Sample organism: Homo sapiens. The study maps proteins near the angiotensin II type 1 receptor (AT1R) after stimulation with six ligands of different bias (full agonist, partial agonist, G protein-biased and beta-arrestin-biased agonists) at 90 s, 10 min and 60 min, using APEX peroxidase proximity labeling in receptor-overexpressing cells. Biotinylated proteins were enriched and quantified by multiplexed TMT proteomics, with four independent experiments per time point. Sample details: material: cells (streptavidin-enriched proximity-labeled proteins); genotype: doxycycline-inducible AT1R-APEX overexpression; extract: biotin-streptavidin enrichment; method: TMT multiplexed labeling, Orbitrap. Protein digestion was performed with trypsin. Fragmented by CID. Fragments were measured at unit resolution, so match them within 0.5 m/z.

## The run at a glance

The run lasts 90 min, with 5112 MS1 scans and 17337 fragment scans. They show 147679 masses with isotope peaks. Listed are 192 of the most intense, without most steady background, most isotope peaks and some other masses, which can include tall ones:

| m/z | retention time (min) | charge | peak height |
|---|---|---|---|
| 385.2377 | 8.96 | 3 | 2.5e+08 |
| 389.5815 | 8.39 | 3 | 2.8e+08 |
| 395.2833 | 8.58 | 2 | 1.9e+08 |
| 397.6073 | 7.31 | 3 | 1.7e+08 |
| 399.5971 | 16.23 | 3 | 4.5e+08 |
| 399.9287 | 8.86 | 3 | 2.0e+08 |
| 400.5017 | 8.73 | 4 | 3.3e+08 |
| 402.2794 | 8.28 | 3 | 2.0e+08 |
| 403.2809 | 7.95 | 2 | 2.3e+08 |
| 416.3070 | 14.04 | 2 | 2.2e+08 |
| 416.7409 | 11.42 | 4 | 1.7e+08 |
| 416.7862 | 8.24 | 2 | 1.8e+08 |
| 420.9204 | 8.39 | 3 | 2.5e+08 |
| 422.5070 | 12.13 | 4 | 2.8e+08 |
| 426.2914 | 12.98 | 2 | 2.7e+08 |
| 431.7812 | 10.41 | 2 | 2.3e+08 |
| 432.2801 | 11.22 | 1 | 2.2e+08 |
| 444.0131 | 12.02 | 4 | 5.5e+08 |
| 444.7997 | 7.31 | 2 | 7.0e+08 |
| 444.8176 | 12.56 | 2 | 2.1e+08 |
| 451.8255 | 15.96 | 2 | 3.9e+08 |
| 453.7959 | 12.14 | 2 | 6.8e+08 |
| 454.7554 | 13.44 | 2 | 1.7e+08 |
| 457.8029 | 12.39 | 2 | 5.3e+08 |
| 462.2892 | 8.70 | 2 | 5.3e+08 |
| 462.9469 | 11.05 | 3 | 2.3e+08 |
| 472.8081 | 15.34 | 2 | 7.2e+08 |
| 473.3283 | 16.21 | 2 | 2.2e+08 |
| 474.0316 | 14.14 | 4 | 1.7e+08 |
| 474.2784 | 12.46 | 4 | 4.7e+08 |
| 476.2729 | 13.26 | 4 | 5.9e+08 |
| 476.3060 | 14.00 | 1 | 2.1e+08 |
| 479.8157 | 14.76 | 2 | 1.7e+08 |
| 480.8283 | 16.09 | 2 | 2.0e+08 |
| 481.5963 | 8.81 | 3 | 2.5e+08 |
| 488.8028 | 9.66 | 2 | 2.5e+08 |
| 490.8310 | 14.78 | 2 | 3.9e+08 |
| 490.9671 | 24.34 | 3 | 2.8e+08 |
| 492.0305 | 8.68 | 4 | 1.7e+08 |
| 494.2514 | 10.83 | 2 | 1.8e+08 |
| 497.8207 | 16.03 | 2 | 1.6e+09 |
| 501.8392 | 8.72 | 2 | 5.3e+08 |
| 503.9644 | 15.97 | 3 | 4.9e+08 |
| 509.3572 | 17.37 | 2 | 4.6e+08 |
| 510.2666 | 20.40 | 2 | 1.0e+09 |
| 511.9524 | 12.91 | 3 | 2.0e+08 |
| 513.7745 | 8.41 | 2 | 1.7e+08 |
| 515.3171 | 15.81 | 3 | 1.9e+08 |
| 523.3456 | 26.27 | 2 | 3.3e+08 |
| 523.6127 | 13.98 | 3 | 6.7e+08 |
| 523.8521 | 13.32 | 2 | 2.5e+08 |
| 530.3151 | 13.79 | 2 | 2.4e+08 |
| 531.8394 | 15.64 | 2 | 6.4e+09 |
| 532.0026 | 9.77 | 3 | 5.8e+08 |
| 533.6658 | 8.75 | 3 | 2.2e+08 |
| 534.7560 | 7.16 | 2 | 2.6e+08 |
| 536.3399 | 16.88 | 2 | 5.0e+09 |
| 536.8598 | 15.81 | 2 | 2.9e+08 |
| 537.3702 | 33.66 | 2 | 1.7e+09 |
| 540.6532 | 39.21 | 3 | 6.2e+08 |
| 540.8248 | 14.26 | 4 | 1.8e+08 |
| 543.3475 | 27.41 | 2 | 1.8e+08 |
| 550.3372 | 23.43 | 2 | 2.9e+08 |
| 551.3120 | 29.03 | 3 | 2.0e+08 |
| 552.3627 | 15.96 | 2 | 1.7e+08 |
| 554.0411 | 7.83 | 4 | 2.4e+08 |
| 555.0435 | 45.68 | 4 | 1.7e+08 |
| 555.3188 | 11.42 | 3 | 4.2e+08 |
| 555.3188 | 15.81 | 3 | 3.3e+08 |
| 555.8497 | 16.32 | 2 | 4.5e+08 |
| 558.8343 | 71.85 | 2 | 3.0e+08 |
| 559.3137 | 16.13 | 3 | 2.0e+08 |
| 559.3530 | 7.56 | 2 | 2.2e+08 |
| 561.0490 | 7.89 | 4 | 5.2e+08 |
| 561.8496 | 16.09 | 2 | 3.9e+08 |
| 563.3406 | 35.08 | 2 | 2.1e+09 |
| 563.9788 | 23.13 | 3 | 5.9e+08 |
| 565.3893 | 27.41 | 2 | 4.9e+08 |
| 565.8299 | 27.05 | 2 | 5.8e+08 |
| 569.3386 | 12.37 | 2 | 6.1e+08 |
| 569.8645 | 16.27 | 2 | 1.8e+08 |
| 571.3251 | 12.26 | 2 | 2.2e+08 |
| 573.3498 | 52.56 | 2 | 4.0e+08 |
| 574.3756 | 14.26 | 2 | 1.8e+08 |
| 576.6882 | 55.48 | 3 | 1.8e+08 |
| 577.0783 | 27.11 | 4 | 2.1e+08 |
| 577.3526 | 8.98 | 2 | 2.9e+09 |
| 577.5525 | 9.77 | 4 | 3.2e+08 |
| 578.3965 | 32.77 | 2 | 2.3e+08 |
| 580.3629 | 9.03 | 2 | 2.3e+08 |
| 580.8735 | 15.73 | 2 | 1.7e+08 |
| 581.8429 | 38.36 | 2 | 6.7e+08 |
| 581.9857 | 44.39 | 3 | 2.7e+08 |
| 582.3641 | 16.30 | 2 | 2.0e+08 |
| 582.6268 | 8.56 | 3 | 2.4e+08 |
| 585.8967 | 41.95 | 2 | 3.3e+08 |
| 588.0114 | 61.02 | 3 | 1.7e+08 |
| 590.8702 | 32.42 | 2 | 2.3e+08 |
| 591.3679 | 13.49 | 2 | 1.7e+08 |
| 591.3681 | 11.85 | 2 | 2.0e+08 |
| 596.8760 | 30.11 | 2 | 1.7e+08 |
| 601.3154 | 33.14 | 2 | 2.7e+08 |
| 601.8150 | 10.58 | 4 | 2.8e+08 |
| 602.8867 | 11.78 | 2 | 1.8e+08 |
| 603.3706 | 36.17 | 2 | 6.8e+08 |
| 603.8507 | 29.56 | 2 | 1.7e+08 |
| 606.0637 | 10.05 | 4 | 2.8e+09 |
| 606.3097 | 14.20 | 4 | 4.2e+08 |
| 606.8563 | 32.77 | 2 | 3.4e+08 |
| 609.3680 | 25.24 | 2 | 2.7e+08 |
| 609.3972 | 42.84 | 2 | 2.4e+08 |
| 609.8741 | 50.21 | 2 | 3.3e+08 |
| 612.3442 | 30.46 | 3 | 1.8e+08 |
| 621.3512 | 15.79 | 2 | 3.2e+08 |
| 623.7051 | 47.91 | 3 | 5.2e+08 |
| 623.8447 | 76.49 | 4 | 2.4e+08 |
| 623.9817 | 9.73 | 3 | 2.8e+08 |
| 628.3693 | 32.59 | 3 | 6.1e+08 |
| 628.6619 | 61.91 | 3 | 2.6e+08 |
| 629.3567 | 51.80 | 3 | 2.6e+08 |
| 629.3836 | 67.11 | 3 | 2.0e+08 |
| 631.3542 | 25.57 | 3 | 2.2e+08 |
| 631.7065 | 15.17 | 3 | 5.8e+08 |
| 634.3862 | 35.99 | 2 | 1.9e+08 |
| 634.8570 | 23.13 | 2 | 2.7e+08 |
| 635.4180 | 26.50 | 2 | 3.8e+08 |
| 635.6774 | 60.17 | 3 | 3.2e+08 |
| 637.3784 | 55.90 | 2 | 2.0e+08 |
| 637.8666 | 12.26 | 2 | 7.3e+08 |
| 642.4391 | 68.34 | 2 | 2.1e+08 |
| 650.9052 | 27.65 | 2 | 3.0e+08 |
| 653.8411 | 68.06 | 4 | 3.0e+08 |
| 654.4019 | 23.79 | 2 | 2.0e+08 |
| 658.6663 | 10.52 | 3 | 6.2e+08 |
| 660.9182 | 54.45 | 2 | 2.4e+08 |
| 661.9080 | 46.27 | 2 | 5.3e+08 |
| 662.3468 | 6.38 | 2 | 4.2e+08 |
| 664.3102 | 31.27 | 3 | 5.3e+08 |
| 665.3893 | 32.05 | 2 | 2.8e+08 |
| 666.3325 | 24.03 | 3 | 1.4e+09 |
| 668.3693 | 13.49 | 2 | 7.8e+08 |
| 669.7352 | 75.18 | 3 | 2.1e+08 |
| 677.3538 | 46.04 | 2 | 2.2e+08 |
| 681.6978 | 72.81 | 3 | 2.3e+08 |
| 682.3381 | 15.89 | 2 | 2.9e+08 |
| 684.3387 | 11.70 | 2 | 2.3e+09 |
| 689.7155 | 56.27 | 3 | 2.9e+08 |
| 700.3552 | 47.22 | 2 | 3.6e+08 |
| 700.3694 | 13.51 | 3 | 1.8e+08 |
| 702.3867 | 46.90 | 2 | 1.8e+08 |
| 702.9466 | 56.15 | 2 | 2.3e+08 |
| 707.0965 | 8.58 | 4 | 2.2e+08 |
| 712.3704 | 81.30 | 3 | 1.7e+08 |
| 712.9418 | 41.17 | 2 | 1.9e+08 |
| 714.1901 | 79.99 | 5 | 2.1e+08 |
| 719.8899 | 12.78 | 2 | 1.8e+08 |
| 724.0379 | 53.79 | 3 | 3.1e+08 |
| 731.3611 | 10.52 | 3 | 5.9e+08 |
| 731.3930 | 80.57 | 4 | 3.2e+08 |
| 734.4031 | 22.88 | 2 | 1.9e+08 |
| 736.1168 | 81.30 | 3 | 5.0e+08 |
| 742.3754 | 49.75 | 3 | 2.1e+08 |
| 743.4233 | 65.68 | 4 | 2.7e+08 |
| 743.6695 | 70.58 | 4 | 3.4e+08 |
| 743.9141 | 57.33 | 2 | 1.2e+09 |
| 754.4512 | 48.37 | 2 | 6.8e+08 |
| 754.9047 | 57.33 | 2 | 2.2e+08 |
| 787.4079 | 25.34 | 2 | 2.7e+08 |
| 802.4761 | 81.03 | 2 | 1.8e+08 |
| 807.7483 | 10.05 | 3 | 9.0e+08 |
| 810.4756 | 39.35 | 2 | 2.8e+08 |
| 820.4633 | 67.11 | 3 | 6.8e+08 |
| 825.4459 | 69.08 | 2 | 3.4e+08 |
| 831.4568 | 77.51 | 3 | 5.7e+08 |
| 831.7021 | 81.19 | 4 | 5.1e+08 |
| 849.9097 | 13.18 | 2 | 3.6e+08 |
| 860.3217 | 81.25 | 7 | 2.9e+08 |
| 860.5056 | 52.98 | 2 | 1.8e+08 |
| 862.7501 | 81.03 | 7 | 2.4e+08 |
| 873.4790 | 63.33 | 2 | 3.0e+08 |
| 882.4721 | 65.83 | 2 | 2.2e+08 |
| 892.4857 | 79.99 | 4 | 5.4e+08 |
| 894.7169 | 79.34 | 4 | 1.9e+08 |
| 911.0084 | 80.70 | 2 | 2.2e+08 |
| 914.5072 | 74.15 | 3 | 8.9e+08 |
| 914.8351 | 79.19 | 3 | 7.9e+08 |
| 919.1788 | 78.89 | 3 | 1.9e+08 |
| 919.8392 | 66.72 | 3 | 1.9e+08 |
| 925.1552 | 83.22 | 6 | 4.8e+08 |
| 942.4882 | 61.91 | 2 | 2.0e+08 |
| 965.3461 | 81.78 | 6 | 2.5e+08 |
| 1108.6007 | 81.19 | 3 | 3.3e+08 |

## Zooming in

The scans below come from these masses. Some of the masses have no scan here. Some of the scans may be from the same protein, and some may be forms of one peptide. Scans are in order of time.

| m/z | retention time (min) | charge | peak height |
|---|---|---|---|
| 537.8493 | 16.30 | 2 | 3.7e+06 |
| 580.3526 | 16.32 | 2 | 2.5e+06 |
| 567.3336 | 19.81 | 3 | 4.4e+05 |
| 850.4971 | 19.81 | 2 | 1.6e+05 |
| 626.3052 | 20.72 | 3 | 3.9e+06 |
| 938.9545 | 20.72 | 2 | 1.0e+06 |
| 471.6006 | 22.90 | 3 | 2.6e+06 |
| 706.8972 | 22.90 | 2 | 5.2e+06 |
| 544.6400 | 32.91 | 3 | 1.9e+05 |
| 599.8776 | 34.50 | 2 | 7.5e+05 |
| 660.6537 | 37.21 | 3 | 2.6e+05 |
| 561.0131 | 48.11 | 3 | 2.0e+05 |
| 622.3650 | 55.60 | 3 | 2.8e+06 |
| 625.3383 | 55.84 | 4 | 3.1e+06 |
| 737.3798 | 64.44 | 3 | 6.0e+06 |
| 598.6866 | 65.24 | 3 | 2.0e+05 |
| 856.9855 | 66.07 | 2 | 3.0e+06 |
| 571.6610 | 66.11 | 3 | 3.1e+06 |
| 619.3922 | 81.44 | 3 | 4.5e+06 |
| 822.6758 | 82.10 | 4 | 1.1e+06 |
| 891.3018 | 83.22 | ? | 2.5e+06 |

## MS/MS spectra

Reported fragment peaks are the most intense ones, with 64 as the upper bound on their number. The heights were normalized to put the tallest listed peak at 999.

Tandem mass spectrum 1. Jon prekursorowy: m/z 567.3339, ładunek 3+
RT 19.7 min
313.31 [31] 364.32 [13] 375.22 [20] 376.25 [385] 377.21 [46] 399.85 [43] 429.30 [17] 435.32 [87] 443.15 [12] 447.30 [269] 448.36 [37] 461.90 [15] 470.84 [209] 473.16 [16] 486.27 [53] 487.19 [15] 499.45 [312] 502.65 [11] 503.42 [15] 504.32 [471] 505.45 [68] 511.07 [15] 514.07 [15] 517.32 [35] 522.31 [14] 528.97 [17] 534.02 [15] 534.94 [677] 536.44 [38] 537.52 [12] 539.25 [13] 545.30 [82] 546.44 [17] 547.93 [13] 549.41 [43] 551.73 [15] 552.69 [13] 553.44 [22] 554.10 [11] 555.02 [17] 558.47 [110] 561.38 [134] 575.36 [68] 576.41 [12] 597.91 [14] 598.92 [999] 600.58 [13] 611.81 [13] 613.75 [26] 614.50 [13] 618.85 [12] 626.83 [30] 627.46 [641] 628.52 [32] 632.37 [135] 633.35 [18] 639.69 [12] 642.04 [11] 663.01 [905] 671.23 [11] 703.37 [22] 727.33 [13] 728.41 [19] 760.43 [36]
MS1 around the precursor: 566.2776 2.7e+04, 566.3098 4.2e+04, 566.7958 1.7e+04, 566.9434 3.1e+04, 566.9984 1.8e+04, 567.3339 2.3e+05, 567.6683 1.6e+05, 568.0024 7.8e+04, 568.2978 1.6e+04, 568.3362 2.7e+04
Identified fragments: 376.25 = y_1+ +K(tmt), 447.30 = y_2+ +A, 504.32 = y_3+ +G, 575.36 = y_4+ +A, 632.37 = y_5+ +G, 703.37 = y_6+ +A, 760.43 = y_7+ +G, 558.47 = y_12++, 399.85 = b_8++, 435.32 = b_9++ +A, 470.84 = b_10++ +A, 499.45 = b_11++ +G, 534.94 = b_12++ +A, 598.92 = b_14++ +GA, 627.46 = b_15++ +G, 663.01 = b_16++ +A, 561.38 = p-H2O+++, 377.21 = y_1+ M+1, 448.36 = y_2+ M+1, 505.45 = y_3+ M+1, 576.41 = y_4+ M+1, 633.35 = y_5+ M+1
Proposed sequence: (tmt)-AAAAAAAAAAGAGAGAK(tmt) (very strong, 99%)

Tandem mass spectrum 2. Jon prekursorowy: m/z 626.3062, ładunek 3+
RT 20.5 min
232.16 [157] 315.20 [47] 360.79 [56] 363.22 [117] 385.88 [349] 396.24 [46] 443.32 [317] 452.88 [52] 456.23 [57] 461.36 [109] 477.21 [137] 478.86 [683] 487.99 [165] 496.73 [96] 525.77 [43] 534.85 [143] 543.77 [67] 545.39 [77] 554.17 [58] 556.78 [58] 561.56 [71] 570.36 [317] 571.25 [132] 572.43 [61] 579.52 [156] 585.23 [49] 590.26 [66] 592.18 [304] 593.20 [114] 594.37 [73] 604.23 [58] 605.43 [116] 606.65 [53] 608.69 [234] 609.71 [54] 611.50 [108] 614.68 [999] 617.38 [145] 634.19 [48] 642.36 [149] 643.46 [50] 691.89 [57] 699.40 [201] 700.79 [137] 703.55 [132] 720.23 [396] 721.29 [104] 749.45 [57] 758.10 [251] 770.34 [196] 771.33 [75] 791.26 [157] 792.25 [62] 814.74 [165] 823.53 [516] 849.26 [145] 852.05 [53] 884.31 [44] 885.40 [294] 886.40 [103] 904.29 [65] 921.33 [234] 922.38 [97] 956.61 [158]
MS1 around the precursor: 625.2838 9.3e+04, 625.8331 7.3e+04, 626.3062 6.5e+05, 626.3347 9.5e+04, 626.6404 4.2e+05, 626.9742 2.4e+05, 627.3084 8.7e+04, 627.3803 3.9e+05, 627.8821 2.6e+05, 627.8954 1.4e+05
Identified fragments: 232.16 = y_2+ +GR, 921.33 = y_8+, 461.36 = y_8++, 496.73 = y_9++ +A, 554.17 = y_10++ +D, 456.23 = b_2+ +(tmt)-LL, 642.36 = b_4+ +DA, 699.40 = b_5+ +G, 770.34 = b_6+ +A, 385.88 = b_6++, 885.40 = b_7+ +D, 443.32 = b_7++, 956.61 = b_8+ +A, 478.86 = b_8++, 823.53 = b_14++, 852.05 = b_15++ +G, 315.20 = a_1+, 643.46 = b_4+ M+1, 771.33 = b_6+ M+1, 886.40 = b_7+ M+1, 922.38 = y_8+ M+1
Proposed sequence: (tmt)-LLDAGADANAQDNM(ox)GR (very strong, 99%)

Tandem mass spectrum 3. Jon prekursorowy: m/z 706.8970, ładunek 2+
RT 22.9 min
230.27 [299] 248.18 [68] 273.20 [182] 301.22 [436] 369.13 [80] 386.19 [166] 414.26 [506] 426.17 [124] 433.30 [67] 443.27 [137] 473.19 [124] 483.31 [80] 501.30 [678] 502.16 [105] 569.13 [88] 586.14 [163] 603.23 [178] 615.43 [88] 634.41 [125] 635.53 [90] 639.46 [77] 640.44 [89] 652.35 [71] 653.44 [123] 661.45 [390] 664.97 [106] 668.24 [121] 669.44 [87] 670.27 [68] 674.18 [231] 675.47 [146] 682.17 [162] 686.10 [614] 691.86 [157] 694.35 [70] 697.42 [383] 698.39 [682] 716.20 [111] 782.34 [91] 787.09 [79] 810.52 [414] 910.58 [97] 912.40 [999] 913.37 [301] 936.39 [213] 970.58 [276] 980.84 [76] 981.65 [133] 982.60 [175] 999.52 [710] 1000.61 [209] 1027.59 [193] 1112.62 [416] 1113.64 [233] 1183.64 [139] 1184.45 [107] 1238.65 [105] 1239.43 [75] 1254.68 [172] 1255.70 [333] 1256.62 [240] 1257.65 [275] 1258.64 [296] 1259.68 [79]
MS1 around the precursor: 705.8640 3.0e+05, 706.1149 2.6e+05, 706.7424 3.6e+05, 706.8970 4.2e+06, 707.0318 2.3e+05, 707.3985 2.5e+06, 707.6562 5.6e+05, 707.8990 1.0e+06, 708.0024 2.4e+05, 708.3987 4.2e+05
Identified fragments: 386.19 = y_3+ +PNR, 443.27 = y_4+ +G, 603.23 = y_5+ +C(cam), 716.20 = y_6+ +I, 912.40 = y_8+ +PV, 999.52 = y_9+ +S, 1112.62 = y_10+ +L, 301.22 = b_1+ +(tmt)-A, 414.26 = b_2+ +L, 501.30 = b_3+ +S, 697.42 = b_5+ +PV, 810.52 = b_6+ +I, 970.58 = b_7+ +C(cam), 1027.59 = b_8+ +G, 1238.65 = b_10+ +PN, 369.13 = y_3-NH3+, 426.17 = y_4-NH3+, 483.31 = b_3-H2O+, 273.20 = a_1+, 502.16 = b_3+ M+1, 913.37 = y_8+ M+1, 1000.61 = y_9+ M+1, 1113.64 = y_10+ M+1
Proposed sequence: (tmt)-ALSPVIC(cam)GPNR (very strong, 99%)

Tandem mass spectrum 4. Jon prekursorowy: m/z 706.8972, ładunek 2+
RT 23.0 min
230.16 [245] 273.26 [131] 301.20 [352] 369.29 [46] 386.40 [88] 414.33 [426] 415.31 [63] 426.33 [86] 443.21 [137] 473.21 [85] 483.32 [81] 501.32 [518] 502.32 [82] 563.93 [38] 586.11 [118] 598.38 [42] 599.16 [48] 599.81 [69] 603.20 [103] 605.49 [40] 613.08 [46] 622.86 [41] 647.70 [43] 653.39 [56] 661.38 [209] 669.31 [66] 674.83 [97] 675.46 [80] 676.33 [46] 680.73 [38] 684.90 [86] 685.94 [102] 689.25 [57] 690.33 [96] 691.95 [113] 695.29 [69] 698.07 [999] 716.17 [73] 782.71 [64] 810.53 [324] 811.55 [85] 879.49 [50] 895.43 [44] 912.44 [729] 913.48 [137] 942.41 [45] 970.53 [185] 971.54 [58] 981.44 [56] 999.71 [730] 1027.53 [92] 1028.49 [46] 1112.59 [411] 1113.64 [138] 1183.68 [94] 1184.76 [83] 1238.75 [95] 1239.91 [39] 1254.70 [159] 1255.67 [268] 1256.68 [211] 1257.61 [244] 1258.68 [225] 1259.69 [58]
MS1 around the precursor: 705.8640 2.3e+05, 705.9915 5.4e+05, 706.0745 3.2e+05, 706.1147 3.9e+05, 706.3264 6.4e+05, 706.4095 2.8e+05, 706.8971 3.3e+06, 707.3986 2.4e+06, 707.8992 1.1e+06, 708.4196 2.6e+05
Same precursor as scan 3 and at about the same time. Recurring here: scan 3's b_7+, b_8+, b_10+, y_4+, y_5+, y_8+, y_9+ and y_10+.
Identified fragments: 443.21 = y_4+, 603.20 = y_5+ +C(cam), 912.44 = y_8+ +PVI, 999.71 = y_9+ +S, 1112.59 = y_10+ +L, 301.20 = b_1+ +(tmt)-A, 414.33 = b_2+ +L, 501.32 = b_3+ +S, 598.38 = b_4+ +P, 810.53 = b_6+ +VI, 970.53 = b_7+ +C(cam), 1027.53 = b_8+ +G, 1238.75 = b_10+ +PN, 369.29 = y_3-NH3+, 895.43 = y_8-NH3+, 981.44 = y_9-H2O+, 483.32 = b_3-H2O+, 273.26 = a_1+, 473.21 = a_3+, 386.40 = a_2+ or y_3+, 698.07 = p-H2O++, 415.31 = b_2+ M+1, 502.32 = b_3+ M+1, 811.55 = b_6+ M+1, 913.48 = y_8+ M+1, 971.54 = b_7+ M+1, 1028.49 = b_8+ M+1, 1113.64 = y_10+ M+1, 1239.91 = b_10+ M+1
Proposed sequence: (tmt)-ALSPVIC(cam)GPNR (very strong, 99%)

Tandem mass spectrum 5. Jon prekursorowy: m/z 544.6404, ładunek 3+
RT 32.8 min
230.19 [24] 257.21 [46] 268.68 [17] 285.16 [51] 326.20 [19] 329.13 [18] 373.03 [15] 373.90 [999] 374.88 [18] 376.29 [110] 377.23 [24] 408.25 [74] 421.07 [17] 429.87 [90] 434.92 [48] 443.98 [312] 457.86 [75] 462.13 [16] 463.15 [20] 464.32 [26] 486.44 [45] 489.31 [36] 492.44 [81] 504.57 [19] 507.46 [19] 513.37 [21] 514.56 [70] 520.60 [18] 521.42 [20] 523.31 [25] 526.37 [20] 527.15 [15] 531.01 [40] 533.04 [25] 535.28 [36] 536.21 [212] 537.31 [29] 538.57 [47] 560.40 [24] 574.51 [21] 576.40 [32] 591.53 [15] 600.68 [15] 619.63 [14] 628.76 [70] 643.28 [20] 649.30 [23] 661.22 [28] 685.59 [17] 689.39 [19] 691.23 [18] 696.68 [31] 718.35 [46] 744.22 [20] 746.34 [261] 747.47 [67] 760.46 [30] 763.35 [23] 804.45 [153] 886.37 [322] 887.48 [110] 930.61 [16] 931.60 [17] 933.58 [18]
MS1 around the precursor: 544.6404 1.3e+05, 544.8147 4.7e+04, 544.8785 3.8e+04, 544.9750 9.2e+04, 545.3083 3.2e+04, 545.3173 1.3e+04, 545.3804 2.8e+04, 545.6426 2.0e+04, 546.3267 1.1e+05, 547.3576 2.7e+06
Identified fragments: 376.29 = y_1+ +K(tmt), 536.21 = y_2+ +C(cam), 649.30 = y_3+ +L, 746.34 = y_4+ +P, 373.90 = y_4++, 457.86 = y_6++ +PA, 486.44 = y_7++ +G, 661.22 = b_4+, 718.35 = b_5+ +G, 408.25 = b_6++ +P, 886.37 = b_7+ +A, 443.98 = b_7++, 492.44 = b_8++ +P, 628.76 = b_10++ +LC(cam), 643.28 = b_4-H2O+, 377.23 = y_1+ M+1, 537.31 = y_2+ M+1, 747.47 = y_4+ M+1, 887.48 = b_7+ M+1
Proposed sequence: (tmt)-GTWSGPAPLC(cam)K(tmt) (strong, 90%)

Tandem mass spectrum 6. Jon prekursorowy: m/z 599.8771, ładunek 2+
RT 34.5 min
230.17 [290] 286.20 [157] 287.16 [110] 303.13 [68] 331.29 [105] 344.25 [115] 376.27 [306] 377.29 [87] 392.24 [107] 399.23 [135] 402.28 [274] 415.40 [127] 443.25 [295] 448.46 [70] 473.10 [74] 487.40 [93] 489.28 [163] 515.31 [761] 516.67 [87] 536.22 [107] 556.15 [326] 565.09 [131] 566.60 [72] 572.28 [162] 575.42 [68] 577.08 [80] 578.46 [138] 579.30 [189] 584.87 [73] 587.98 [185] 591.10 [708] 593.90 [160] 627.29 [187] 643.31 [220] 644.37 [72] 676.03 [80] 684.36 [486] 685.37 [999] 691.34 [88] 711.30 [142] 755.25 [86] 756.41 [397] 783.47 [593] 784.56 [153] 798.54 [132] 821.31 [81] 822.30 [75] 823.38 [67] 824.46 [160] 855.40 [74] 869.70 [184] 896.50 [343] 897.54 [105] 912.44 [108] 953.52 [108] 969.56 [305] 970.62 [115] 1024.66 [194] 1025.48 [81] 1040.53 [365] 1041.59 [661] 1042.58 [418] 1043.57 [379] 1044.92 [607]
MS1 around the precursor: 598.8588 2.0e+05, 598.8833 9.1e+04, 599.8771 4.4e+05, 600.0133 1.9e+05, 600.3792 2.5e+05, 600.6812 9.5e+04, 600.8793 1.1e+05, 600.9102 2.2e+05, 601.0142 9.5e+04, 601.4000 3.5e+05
Identified fragments: 303.13 = y_3+ +GAR, 515.31 = y_5+ +VI, 572.28 = y_6+ +G, 643.31 = y_7+ +A, 756.41 = y_8+ +L, 855.40 = y_9+ +V, 912.44 = y_10+ +G, 287.16 = b_1+ +(tmt)-G, 344.25 = b_2+ +G, 443.25 = b_3+ +V, 627.29 = b_5+ +LA, 684.36 = b_6+ +G, 783.47 = b_7+ +V, 896.50 = b_8+ +I, 953.52 = b_9+ +G, 1024.66 = b_10+ +A, 399.23 = y_4-NH3+, 591.10 = p-H2O++, 644.37 = y_7+ M+1, 784.56 = b_7+ M+1, 897.54 = b_8+ M+1, 1025.48 = b_10+ M+1
Proposed sequence: (tmt)-GGVLAGVIGAR (very strong, 99%)

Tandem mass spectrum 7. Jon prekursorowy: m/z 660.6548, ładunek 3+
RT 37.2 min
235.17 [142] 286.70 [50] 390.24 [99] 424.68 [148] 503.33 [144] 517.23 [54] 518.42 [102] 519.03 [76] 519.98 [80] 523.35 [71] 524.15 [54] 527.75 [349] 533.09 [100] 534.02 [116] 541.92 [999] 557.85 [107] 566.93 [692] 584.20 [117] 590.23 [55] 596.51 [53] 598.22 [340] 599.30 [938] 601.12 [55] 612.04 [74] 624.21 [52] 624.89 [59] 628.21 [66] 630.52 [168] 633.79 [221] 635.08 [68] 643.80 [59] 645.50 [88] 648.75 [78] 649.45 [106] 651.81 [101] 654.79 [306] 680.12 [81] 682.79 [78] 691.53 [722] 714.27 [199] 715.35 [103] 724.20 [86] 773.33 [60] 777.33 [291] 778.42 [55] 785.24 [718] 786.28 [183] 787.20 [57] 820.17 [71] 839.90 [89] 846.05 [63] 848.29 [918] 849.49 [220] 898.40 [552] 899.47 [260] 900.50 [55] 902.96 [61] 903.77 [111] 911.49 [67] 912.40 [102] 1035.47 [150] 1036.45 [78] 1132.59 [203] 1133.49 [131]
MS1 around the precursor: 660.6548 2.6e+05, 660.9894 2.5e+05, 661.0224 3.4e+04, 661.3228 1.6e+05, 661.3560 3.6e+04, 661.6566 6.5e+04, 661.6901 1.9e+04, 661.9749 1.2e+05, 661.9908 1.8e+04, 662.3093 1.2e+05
Identified fragments: 599.30 = y_4+, 714.27 = y_5+ +D, 785.24 = y_6+ +A, 898.40 = y_7+ +L, 1035.47 = y_8+ +H, 518.42 = y_8++, 1132.59 = y_9+ +P, 566.93 = y_9++, 390.24 = b_1+ +(tmt)-C(cam), 503.33 = b_2+ +L, 777.33 = b_4+ +C(cam)N, 848.29 = b_5+ +A, 424.68 = b_5++, 541.92 = b_7++ +PH, 598.22 = b_8++ +L, 633.79 = b_9++ +A, 691.53 = b_10++ +D, 773.33 = b_11++ +Y, 903.77 = b_13++ +FN, 557.85 = y_9-H2O++, 624.89 = b_9-H2O++, 654.79 = p-H2O+++, 715.35 = y_5+ M+1, 778.42 = b_4+ M+1, 786.28 = y_6+ M+1, 849.49 = b_5+ M+1, 899.47 = y_7+ M+1, 1036.45 = y_8+ M+1, 1133.49 = y_9+ M+1
Proposed sequence: (tmt)-C(cam)LC(cam)NAPHLADYFNR (very strong, 99%)

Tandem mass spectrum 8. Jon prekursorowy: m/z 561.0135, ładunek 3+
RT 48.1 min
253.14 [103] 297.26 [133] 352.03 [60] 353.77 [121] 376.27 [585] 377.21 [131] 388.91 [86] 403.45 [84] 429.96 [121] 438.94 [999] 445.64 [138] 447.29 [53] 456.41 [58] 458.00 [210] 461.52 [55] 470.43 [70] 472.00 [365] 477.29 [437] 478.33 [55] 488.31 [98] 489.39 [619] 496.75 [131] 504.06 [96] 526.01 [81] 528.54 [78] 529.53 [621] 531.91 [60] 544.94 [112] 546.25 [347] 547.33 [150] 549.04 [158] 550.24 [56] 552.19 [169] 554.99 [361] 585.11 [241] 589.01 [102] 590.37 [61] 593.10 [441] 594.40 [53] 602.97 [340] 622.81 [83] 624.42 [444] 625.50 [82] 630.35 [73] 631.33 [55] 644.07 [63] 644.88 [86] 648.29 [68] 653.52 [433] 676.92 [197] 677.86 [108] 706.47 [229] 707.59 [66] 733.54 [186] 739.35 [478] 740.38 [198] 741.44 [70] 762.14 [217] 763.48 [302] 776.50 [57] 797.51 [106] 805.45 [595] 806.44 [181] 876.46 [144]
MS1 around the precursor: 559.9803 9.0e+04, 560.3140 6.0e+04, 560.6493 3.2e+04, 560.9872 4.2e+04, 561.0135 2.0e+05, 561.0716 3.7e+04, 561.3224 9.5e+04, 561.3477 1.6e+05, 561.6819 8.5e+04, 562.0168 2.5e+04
Identified fragments: 376.27 = y_1+ +K(tmt), 477.29 = y_2+ +T, 624.42 = y_3+ +F, 739.35 = y_4+ +D, 876.46 = y_5+ +H, 438.94 = y_5++, 488.31 = y_6++ +V, 544.94 = y_7++ +L, 456.41 = b_2+ +(tmt)-LL, 297.26 = b_3++ +H, 706.47 = b_4+ +L, 353.77 = b_4++, 805.45 = b_5+ +V, 403.45 = b_5++, 472.00 = b_6++ +H, 529.53 = b_7++ +D, 602.97 = b_8++ +F, 653.52 = b_9++ +T, 554.99 = p-H2O+++, 377.21 = y_1+ M+1, 478.33 = y_2+ M+1, 625.50 = y_3+ M+1, 707.59 = b_4+ M+1, 740.38 = y_4+ M+1, 806.44 = b_5+ M+1
Proposed sequence: (tmt)-LLHLVHDFTK(tmt) (very strong, 99%)

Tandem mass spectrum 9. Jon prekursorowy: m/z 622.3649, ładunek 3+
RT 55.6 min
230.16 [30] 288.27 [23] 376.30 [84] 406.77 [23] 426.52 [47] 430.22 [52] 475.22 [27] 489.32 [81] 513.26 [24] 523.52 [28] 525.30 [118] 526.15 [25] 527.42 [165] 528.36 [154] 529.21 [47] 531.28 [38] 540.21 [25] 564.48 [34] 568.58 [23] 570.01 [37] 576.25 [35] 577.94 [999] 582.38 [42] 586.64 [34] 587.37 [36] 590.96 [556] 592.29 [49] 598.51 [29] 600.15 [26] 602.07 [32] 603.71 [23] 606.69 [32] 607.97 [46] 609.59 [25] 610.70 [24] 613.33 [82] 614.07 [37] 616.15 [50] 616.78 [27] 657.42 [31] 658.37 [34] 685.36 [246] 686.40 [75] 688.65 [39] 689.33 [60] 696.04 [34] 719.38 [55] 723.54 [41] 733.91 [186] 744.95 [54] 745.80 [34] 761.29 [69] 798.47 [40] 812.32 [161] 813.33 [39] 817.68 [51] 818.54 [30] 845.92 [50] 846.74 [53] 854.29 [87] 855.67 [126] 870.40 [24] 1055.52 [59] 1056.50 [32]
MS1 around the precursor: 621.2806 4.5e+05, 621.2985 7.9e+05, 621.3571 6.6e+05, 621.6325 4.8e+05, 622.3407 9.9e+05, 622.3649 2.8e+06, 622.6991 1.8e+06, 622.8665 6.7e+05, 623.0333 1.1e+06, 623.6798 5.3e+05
Identified fragments: 489.32 = y_5+, 812.32 = y_8+ +PPE, 406.77 = y_8++, 590.96 = y_11++ +IVR, 685.36 = b_4+, 798.47 = b_5+ +I, 527.42 = b_7++ +VR, 845.92 = b_14++, 525.30 = y_10-H2O++, 686.40 = b_4+ M+1, 813.33 = y_8+ M+1
Proposed sequence: (tmt)-NILDIVRPPESGLGR (very strong, 99%)

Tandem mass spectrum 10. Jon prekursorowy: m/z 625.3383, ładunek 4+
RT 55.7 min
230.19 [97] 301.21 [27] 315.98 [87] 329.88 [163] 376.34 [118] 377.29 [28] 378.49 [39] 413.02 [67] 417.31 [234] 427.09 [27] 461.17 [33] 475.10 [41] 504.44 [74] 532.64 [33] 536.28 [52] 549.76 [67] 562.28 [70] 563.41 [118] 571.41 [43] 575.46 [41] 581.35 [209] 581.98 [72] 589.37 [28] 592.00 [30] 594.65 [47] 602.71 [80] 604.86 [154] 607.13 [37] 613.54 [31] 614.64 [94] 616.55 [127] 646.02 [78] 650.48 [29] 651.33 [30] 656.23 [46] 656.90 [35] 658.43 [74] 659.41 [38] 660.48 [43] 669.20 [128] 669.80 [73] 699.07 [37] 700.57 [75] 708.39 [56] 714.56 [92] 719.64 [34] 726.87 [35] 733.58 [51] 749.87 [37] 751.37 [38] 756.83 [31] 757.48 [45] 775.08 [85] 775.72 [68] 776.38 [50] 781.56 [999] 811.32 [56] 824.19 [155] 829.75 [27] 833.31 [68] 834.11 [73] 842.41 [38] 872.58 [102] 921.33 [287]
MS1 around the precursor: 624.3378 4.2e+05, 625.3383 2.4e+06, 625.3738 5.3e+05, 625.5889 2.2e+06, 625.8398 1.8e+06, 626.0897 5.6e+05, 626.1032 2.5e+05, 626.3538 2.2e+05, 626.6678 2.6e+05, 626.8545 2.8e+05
Identified fragments: 376.34 = y_1+ +K(tmt), 504.44 = y_2+ +Q, 651.33 = y_3+ +F, 604.86 = y_7++, 669.20 = y_8++ +E, 726.87 = y_9++ +D, 824.19 = y_11++ +PP, 872.58 = y_12++ +P, 921.33 = y_13++ +P, 301.21 = b_1+ +(tmt)-A, 658.43 = b_2+ +K(tmt), 329.88 = b_2++, 581.35 = b_7++, 377.29 = y_1+ M+1, 659.41 = b_2+ M+1
Proposed sequence: (tmt)-AK(tmt)PPPPDEFLDC(cam)FQK(tmt), carrying a sodium ion in place of a proton (+21.982 Da) at an undetermined site (strong, 90%)

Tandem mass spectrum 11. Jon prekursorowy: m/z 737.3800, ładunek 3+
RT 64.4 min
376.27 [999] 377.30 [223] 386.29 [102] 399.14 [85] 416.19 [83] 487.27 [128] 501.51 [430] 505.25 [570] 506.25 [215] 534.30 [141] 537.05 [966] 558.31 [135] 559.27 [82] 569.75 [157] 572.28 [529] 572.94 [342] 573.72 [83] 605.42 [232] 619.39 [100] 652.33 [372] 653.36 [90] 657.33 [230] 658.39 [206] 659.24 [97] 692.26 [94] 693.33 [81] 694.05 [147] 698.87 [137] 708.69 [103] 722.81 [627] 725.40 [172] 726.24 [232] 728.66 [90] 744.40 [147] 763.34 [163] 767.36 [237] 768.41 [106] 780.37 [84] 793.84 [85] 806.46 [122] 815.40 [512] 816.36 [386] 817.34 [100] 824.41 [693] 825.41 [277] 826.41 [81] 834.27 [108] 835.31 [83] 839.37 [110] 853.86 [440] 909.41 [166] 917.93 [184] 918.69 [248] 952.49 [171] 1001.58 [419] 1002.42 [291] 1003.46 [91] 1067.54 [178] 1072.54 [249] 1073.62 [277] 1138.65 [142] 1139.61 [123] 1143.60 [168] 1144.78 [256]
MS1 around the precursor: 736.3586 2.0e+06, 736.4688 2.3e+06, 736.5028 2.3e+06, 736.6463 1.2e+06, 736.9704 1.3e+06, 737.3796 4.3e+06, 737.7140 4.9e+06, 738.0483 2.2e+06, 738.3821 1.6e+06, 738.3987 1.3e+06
Identified fragments: 376.27 = y_1+ +K(tmt), 505.25 = y_2+ +E, 652.33 = y_3+ +F, 767.36 = y_4+ +D, 824.41 = y_5+ +G, 952.49 = y_6+ +Q, 1067.54 = y_7+ +D, 534.30 = y_7++, 1138.65 = y_8+ +A, 569.75 = y_8++, 605.42 = y_9++ +A, 657.33 = b_4+, 744.40 = b_5+ +S, 815.40 = b_6+ +A, 1001.58 = b_7+ +W, 1072.54 = b_8+ +A, 537.05 = b_8++, 1143.60 = b_9+ +A, 572.28 = b_9++, 694.05 = b_11++ +DQ, 722.81 = b_12++ +G, 780.37 = b_13++ +D, 853.86 = b_14++ +F, 917.93 = b_15++ +E, 487.27 = y_2-H2O+, 377.30 = y_1+ M+1, 506.25 = y_2+ M+1, 653.36 = y_3+ M+1, 768.41 = y_4+ M+1, 825.41 = y_5+ M+1, 1002.42 = b_7+ M+1, 1139.61 = y_8+ M+1
Proposed sequence: (tmt)-VAAWSAWAADQGDFEK(tmt) (very strong, 99%)

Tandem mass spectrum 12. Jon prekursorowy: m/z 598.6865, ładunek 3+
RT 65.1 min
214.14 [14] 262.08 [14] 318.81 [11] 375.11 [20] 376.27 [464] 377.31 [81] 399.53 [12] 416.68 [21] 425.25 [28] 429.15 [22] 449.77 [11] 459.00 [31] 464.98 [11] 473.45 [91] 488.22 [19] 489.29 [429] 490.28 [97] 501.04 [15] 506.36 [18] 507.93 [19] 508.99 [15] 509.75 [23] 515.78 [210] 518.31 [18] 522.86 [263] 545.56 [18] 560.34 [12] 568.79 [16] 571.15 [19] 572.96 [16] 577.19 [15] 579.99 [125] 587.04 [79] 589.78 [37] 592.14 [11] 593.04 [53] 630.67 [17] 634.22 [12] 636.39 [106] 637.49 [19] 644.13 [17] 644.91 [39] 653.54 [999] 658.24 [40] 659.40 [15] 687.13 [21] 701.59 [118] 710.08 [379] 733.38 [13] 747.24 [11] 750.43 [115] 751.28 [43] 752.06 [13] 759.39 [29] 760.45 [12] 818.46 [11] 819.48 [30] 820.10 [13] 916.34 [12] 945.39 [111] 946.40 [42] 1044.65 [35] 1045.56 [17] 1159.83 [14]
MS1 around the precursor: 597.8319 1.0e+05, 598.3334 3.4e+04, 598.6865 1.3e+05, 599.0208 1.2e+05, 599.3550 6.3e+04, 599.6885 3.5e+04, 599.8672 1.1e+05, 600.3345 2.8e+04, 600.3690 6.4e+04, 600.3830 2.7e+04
Identified fragments: 376.27 = y_1+ +K(tmt), 489.29 = y_2+ +L, 636.39 = y_3+ +F, 750.43 = y_4+ +N, 425.25 = y_5++ +V, 658.24 = b_4+, 759.39 = b_5+ +T, 945.39 = b_7+ +GE, 473.45 = b_7++, 1044.65 = b_8+ +V, 522.86 = b_8++, 579.99 = b_9++ +N, 653.54 = b_10++ +F, 710.08 = b_11++ +L, 377.31 = y_1+ M+1, 490.28 = y_2+ M+1, 637.49 = y_3+ M+1, 659.40 = b_4+ M+1, 751.28 = y_4+ M+1, 760.45 = b_5+ M+1, 946.40 = b_7+ M+1, 1045.56 = b_8+ M+1
Proposed sequence: (tmt)-VDTLTGEVNFLK(tmt) (very strong, 99%)

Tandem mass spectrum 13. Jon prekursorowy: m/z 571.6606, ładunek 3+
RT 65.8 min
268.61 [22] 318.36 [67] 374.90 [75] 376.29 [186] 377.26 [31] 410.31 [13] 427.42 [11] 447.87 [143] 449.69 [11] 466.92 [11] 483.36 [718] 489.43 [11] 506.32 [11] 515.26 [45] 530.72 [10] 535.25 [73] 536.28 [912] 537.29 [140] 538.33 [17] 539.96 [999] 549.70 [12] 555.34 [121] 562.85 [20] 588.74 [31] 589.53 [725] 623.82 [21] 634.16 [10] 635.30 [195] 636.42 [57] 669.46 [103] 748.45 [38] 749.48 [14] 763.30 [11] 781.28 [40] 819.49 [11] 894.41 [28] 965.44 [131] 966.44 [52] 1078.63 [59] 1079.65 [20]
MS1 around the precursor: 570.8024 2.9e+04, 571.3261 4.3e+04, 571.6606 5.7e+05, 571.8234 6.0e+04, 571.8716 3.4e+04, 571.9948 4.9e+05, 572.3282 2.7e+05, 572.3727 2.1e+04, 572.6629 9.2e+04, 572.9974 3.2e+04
Identified fragments: 376.29 = y_1+ +K(tmt), 536.28 = y_2+ +C(cam), 268.61 = y_2++, 635.30 = y_3+ +V, 318.36 = y_3++, 748.45 = y_4+ +L, 374.90 = y_4++, 819.49 = y_5+ +A, 781.28 = b_5+, 894.41 = b_6+ +L, 447.87 = b_6++, 965.44 = b_7+ +A, 483.36 = b_7++, 1078.63 = b_8+ +L, 539.96 = b_8++, 589.53 = b_9++ +V, 669.46 = b_10++ +C(cam), 377.26 = y_1+ M+1, 537.29 = y_2+ M+1, 636.42 = y_3+ M+1, 749.48 = y_4+ M+1, 966.44 = b_7+ M+1, 1079.65 = b_8+ M+1
Proposed sequence: (tmt)-SYDSVLALVC(cam)K(tmt) (very strong, 99%)

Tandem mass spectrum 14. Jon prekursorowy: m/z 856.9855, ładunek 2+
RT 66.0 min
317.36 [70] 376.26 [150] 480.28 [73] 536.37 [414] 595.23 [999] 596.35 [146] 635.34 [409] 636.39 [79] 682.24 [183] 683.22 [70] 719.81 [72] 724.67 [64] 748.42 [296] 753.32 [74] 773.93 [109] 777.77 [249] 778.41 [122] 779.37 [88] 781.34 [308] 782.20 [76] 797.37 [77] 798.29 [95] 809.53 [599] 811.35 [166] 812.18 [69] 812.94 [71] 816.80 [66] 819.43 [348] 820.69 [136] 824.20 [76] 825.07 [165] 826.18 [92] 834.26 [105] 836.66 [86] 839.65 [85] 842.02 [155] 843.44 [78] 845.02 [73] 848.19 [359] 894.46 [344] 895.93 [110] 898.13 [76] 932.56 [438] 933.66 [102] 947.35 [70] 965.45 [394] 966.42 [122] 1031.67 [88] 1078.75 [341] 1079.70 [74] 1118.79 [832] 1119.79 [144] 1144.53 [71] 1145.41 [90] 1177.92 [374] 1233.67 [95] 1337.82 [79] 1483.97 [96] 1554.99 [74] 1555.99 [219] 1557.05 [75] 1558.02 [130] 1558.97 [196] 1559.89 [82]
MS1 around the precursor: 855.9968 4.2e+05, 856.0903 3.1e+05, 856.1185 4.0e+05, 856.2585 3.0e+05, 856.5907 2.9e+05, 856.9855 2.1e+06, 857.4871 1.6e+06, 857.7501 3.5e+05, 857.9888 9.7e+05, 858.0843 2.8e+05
The same neutral mass as scan 13, at another charge and at about the same time. Shared peaks include that scan's b_6+, b_7+, b_8+, y_1+, y_2+, y_3+, y_4+ and y_5+.
Identified fragments: 376.26 = y_1+ +K(tmt), 536.37 = y_2+ +C(cam), 635.34 = y_3+ +V, 748.42 = y_4+ +L, 819.43 = y_5+ +A, 932.56 = y_6+ +L, 1031.67 = y_7+ +V, 1118.79 = y_8+ +S, 1233.67 = y_9+ +D, 317.36 = b_1+ +(tmt)-S, 480.28 = b_2+ +Y, 595.23 = b_3+ +D, 682.24 = b_4+ +S, 781.34 = b_5+ +V, 894.46 = b_6+ +L, 965.45 = b_7+ +A, 1078.75 = b_8+ +L, 1337.82 = b_10+ +VC(cam), 947.35 = b_7-H2O+, 753.32 = a_5+, 848.19 = p-H2O++, 596.35 = b_3+ M+1, 636.39 = y_3+ M+1, 683.22 = b_4+ M+1, 782.20 = b_5+ M+1, 933.66 = y_6+ M+1, 966.42 = b_7+ M+1, 1079.70 = b_8+ M+1, 1119.79 = y_8+ M+1
Proposed sequence: (tmt)-SYDSVLALVC(cam)K(tmt) (very strong, 99%)

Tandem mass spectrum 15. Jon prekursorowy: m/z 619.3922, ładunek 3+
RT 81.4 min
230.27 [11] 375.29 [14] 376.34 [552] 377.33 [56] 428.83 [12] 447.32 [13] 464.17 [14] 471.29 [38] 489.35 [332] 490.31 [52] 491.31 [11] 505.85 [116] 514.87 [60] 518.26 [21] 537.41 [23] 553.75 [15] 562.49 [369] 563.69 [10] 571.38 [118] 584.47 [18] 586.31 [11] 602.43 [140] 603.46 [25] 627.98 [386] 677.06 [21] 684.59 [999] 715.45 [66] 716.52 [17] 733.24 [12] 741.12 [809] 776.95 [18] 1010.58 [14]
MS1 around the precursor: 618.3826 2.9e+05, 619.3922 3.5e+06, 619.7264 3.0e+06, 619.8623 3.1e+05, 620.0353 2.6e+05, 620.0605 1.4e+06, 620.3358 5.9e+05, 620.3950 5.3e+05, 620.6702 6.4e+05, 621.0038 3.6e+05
Identified fragments: 376.34 = y_1+ +K(tmt), 489.35 = y_2+ +L, 602.43 = y_3+ +L, 715.45 = y_4+ +L, 514.87 = b_8++, 571.38 = b_9++ +L, 627.98 = b_10++ +L, 684.59 = b_11++ +L, 741.12 = b_12++ +L, 471.29 = y_2-H2O+, 505.85 = b_8-H2O++, 562.49 = b_9-H2O++, 377.33 = y_1+ M+1, 490.31 = y_2+ M+1, 603.46 = y_3+ M+1, 716.52 = y_4+ M+1
Proposed sequence: (tmt)-AVNNVEATLLLLK(tmt) (strong, 90%)

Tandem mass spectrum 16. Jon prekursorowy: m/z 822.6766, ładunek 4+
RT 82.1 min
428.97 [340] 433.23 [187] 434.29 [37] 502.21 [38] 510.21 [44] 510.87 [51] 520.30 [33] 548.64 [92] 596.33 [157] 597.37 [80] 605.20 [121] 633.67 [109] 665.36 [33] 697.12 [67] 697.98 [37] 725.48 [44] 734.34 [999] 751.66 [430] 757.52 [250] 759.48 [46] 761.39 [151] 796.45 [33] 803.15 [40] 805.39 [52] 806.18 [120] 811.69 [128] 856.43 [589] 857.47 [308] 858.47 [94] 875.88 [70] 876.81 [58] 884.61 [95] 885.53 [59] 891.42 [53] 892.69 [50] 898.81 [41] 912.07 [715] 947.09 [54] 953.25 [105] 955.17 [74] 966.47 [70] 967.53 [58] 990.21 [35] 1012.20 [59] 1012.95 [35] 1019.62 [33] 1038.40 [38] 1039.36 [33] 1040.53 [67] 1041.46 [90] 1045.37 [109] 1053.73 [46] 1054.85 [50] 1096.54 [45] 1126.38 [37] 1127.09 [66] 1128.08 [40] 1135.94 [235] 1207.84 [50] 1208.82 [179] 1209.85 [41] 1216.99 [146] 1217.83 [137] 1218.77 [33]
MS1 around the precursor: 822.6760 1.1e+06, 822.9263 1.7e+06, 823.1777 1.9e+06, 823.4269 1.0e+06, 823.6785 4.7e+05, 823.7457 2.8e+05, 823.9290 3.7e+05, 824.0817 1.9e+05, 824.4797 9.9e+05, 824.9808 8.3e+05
Identified fragments: 433.23 = y_2+ +GK(tmt), 596.33 = y_3+ +Y, 759.48 = y_4+ +Y, 856.43 = y_5+ +P, 428.97 = y_5++, 1019.62 = y_6+ +Y, 955.17 = y_14++, 1012.20 = y_15++ +N, 1040.53 = y_16++ +G, 891.42 = b_6+, 1038.40 = b_7+ +F, 1208.82 = b_9+ +GL, 734.34 = b_12++ +GNS, 884.61 = b_15++ +PGF, 1216.99 = b_20++, 434.29 = y_2+ M+1, 597.37 = y_3+ M+1, 857.47 = y_5+ M+1, 1209.85 = b_9+ M+1
Proposed sequence: (tmt)-VGNVEYFGLGNSPGFPLQYYPYYGK(tmt) (strong, 90%)

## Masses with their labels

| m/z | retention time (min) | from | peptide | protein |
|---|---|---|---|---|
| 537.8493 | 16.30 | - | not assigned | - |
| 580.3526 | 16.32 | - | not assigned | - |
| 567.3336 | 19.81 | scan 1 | (tmt)-AAAAAAAAAAGAGAGAK(tmt) | SLC12A2 |
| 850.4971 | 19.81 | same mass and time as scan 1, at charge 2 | (tmt)-AAAAAAAAAAGAGAGAK(tmt) | SLC12A2 |
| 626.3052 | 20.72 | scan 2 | (tmt)-LLDAGADANAQDNM(ox)GR | NOTCH2 |
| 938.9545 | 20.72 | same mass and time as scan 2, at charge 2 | (tmt)-LLDAGADANAQDNM(ox)GR | NOTCH2 |
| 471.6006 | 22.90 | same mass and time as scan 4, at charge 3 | (tmt)-ALSPVIC(cam)GPNR | NOTCH2 |
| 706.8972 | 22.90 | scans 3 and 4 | (tmt)-ALSPVIC(cam)GPNR | NOTCH2 |
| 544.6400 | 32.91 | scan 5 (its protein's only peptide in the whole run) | (tmt)-GTWSGPAPLC(cam)K(tmt) | CR2 (rests on one peptide) |
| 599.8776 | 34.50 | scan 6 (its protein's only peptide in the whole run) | (tmt)-GGVLAGVIGAR | ADCY3 (rests on one peptide) |
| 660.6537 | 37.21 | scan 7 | (tmt)-C(cam)LC(cam)NAPHLADYFNR | USP8 |
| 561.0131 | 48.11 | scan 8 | (tmt)-LLHLVHDFTK(tmt) | SLC12A2 |
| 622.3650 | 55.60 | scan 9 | (tmt)-NILDIVRPPESGLGR | EPS8 |
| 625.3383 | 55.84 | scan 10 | (tmt)-AK(tmt)PPPPDEFLDC(cam)FQK(tmt) + a sodium ion in place of a proton (+21.982 Da) (site open) | EPS8 |
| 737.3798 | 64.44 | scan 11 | (tmt)-VAAWSAWAADQGDFEK(tmt) | EPS8 |
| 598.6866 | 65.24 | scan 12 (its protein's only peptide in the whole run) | (tmt)-VDTLTGEVNFLK(tmt) | KRT77 (or a close relative), a contaminant (rests on one peptide) |
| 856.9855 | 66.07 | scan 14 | (tmt)-SYDSVLALVC(cam)K(tmt) | EPS8 |
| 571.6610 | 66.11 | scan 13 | (tmt)-SYDSVLALVC(cam)K(tmt) | EPS8 |
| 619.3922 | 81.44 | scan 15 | (tmt)-AVNNVEATLLLLK(tmt) | NOTCH2 |
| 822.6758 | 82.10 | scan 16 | (tmt)-VGNVEYFGLGNSPGFPLQYYPYYGK(tmt) | ATP1B1 |
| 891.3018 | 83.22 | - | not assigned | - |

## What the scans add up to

- Scans 1 and 8: 2 peptides of Solute carrier family 12 member 2 (SLC12A2, P55011). These scans cover residues 98-114 and 804-813 of its 1212 residues.
- Scans 2, 3, 4 and 15: 3 peptides of Neurogenic locus notch homolog protein 2 (NOTCH2, Q04721). These scans cover residues 1896-1911, 1986-1998 and 2079-2089 of its 2471 residues.
- Scans 9, 10, 11, 13 and 14: 4 peptides of Epidermal growth factor receptor kinase substrate 8 (EPS8, Q12929). These scans cover residues 144-154, 233-248, 320-334 and 583-597 of its 822 residues.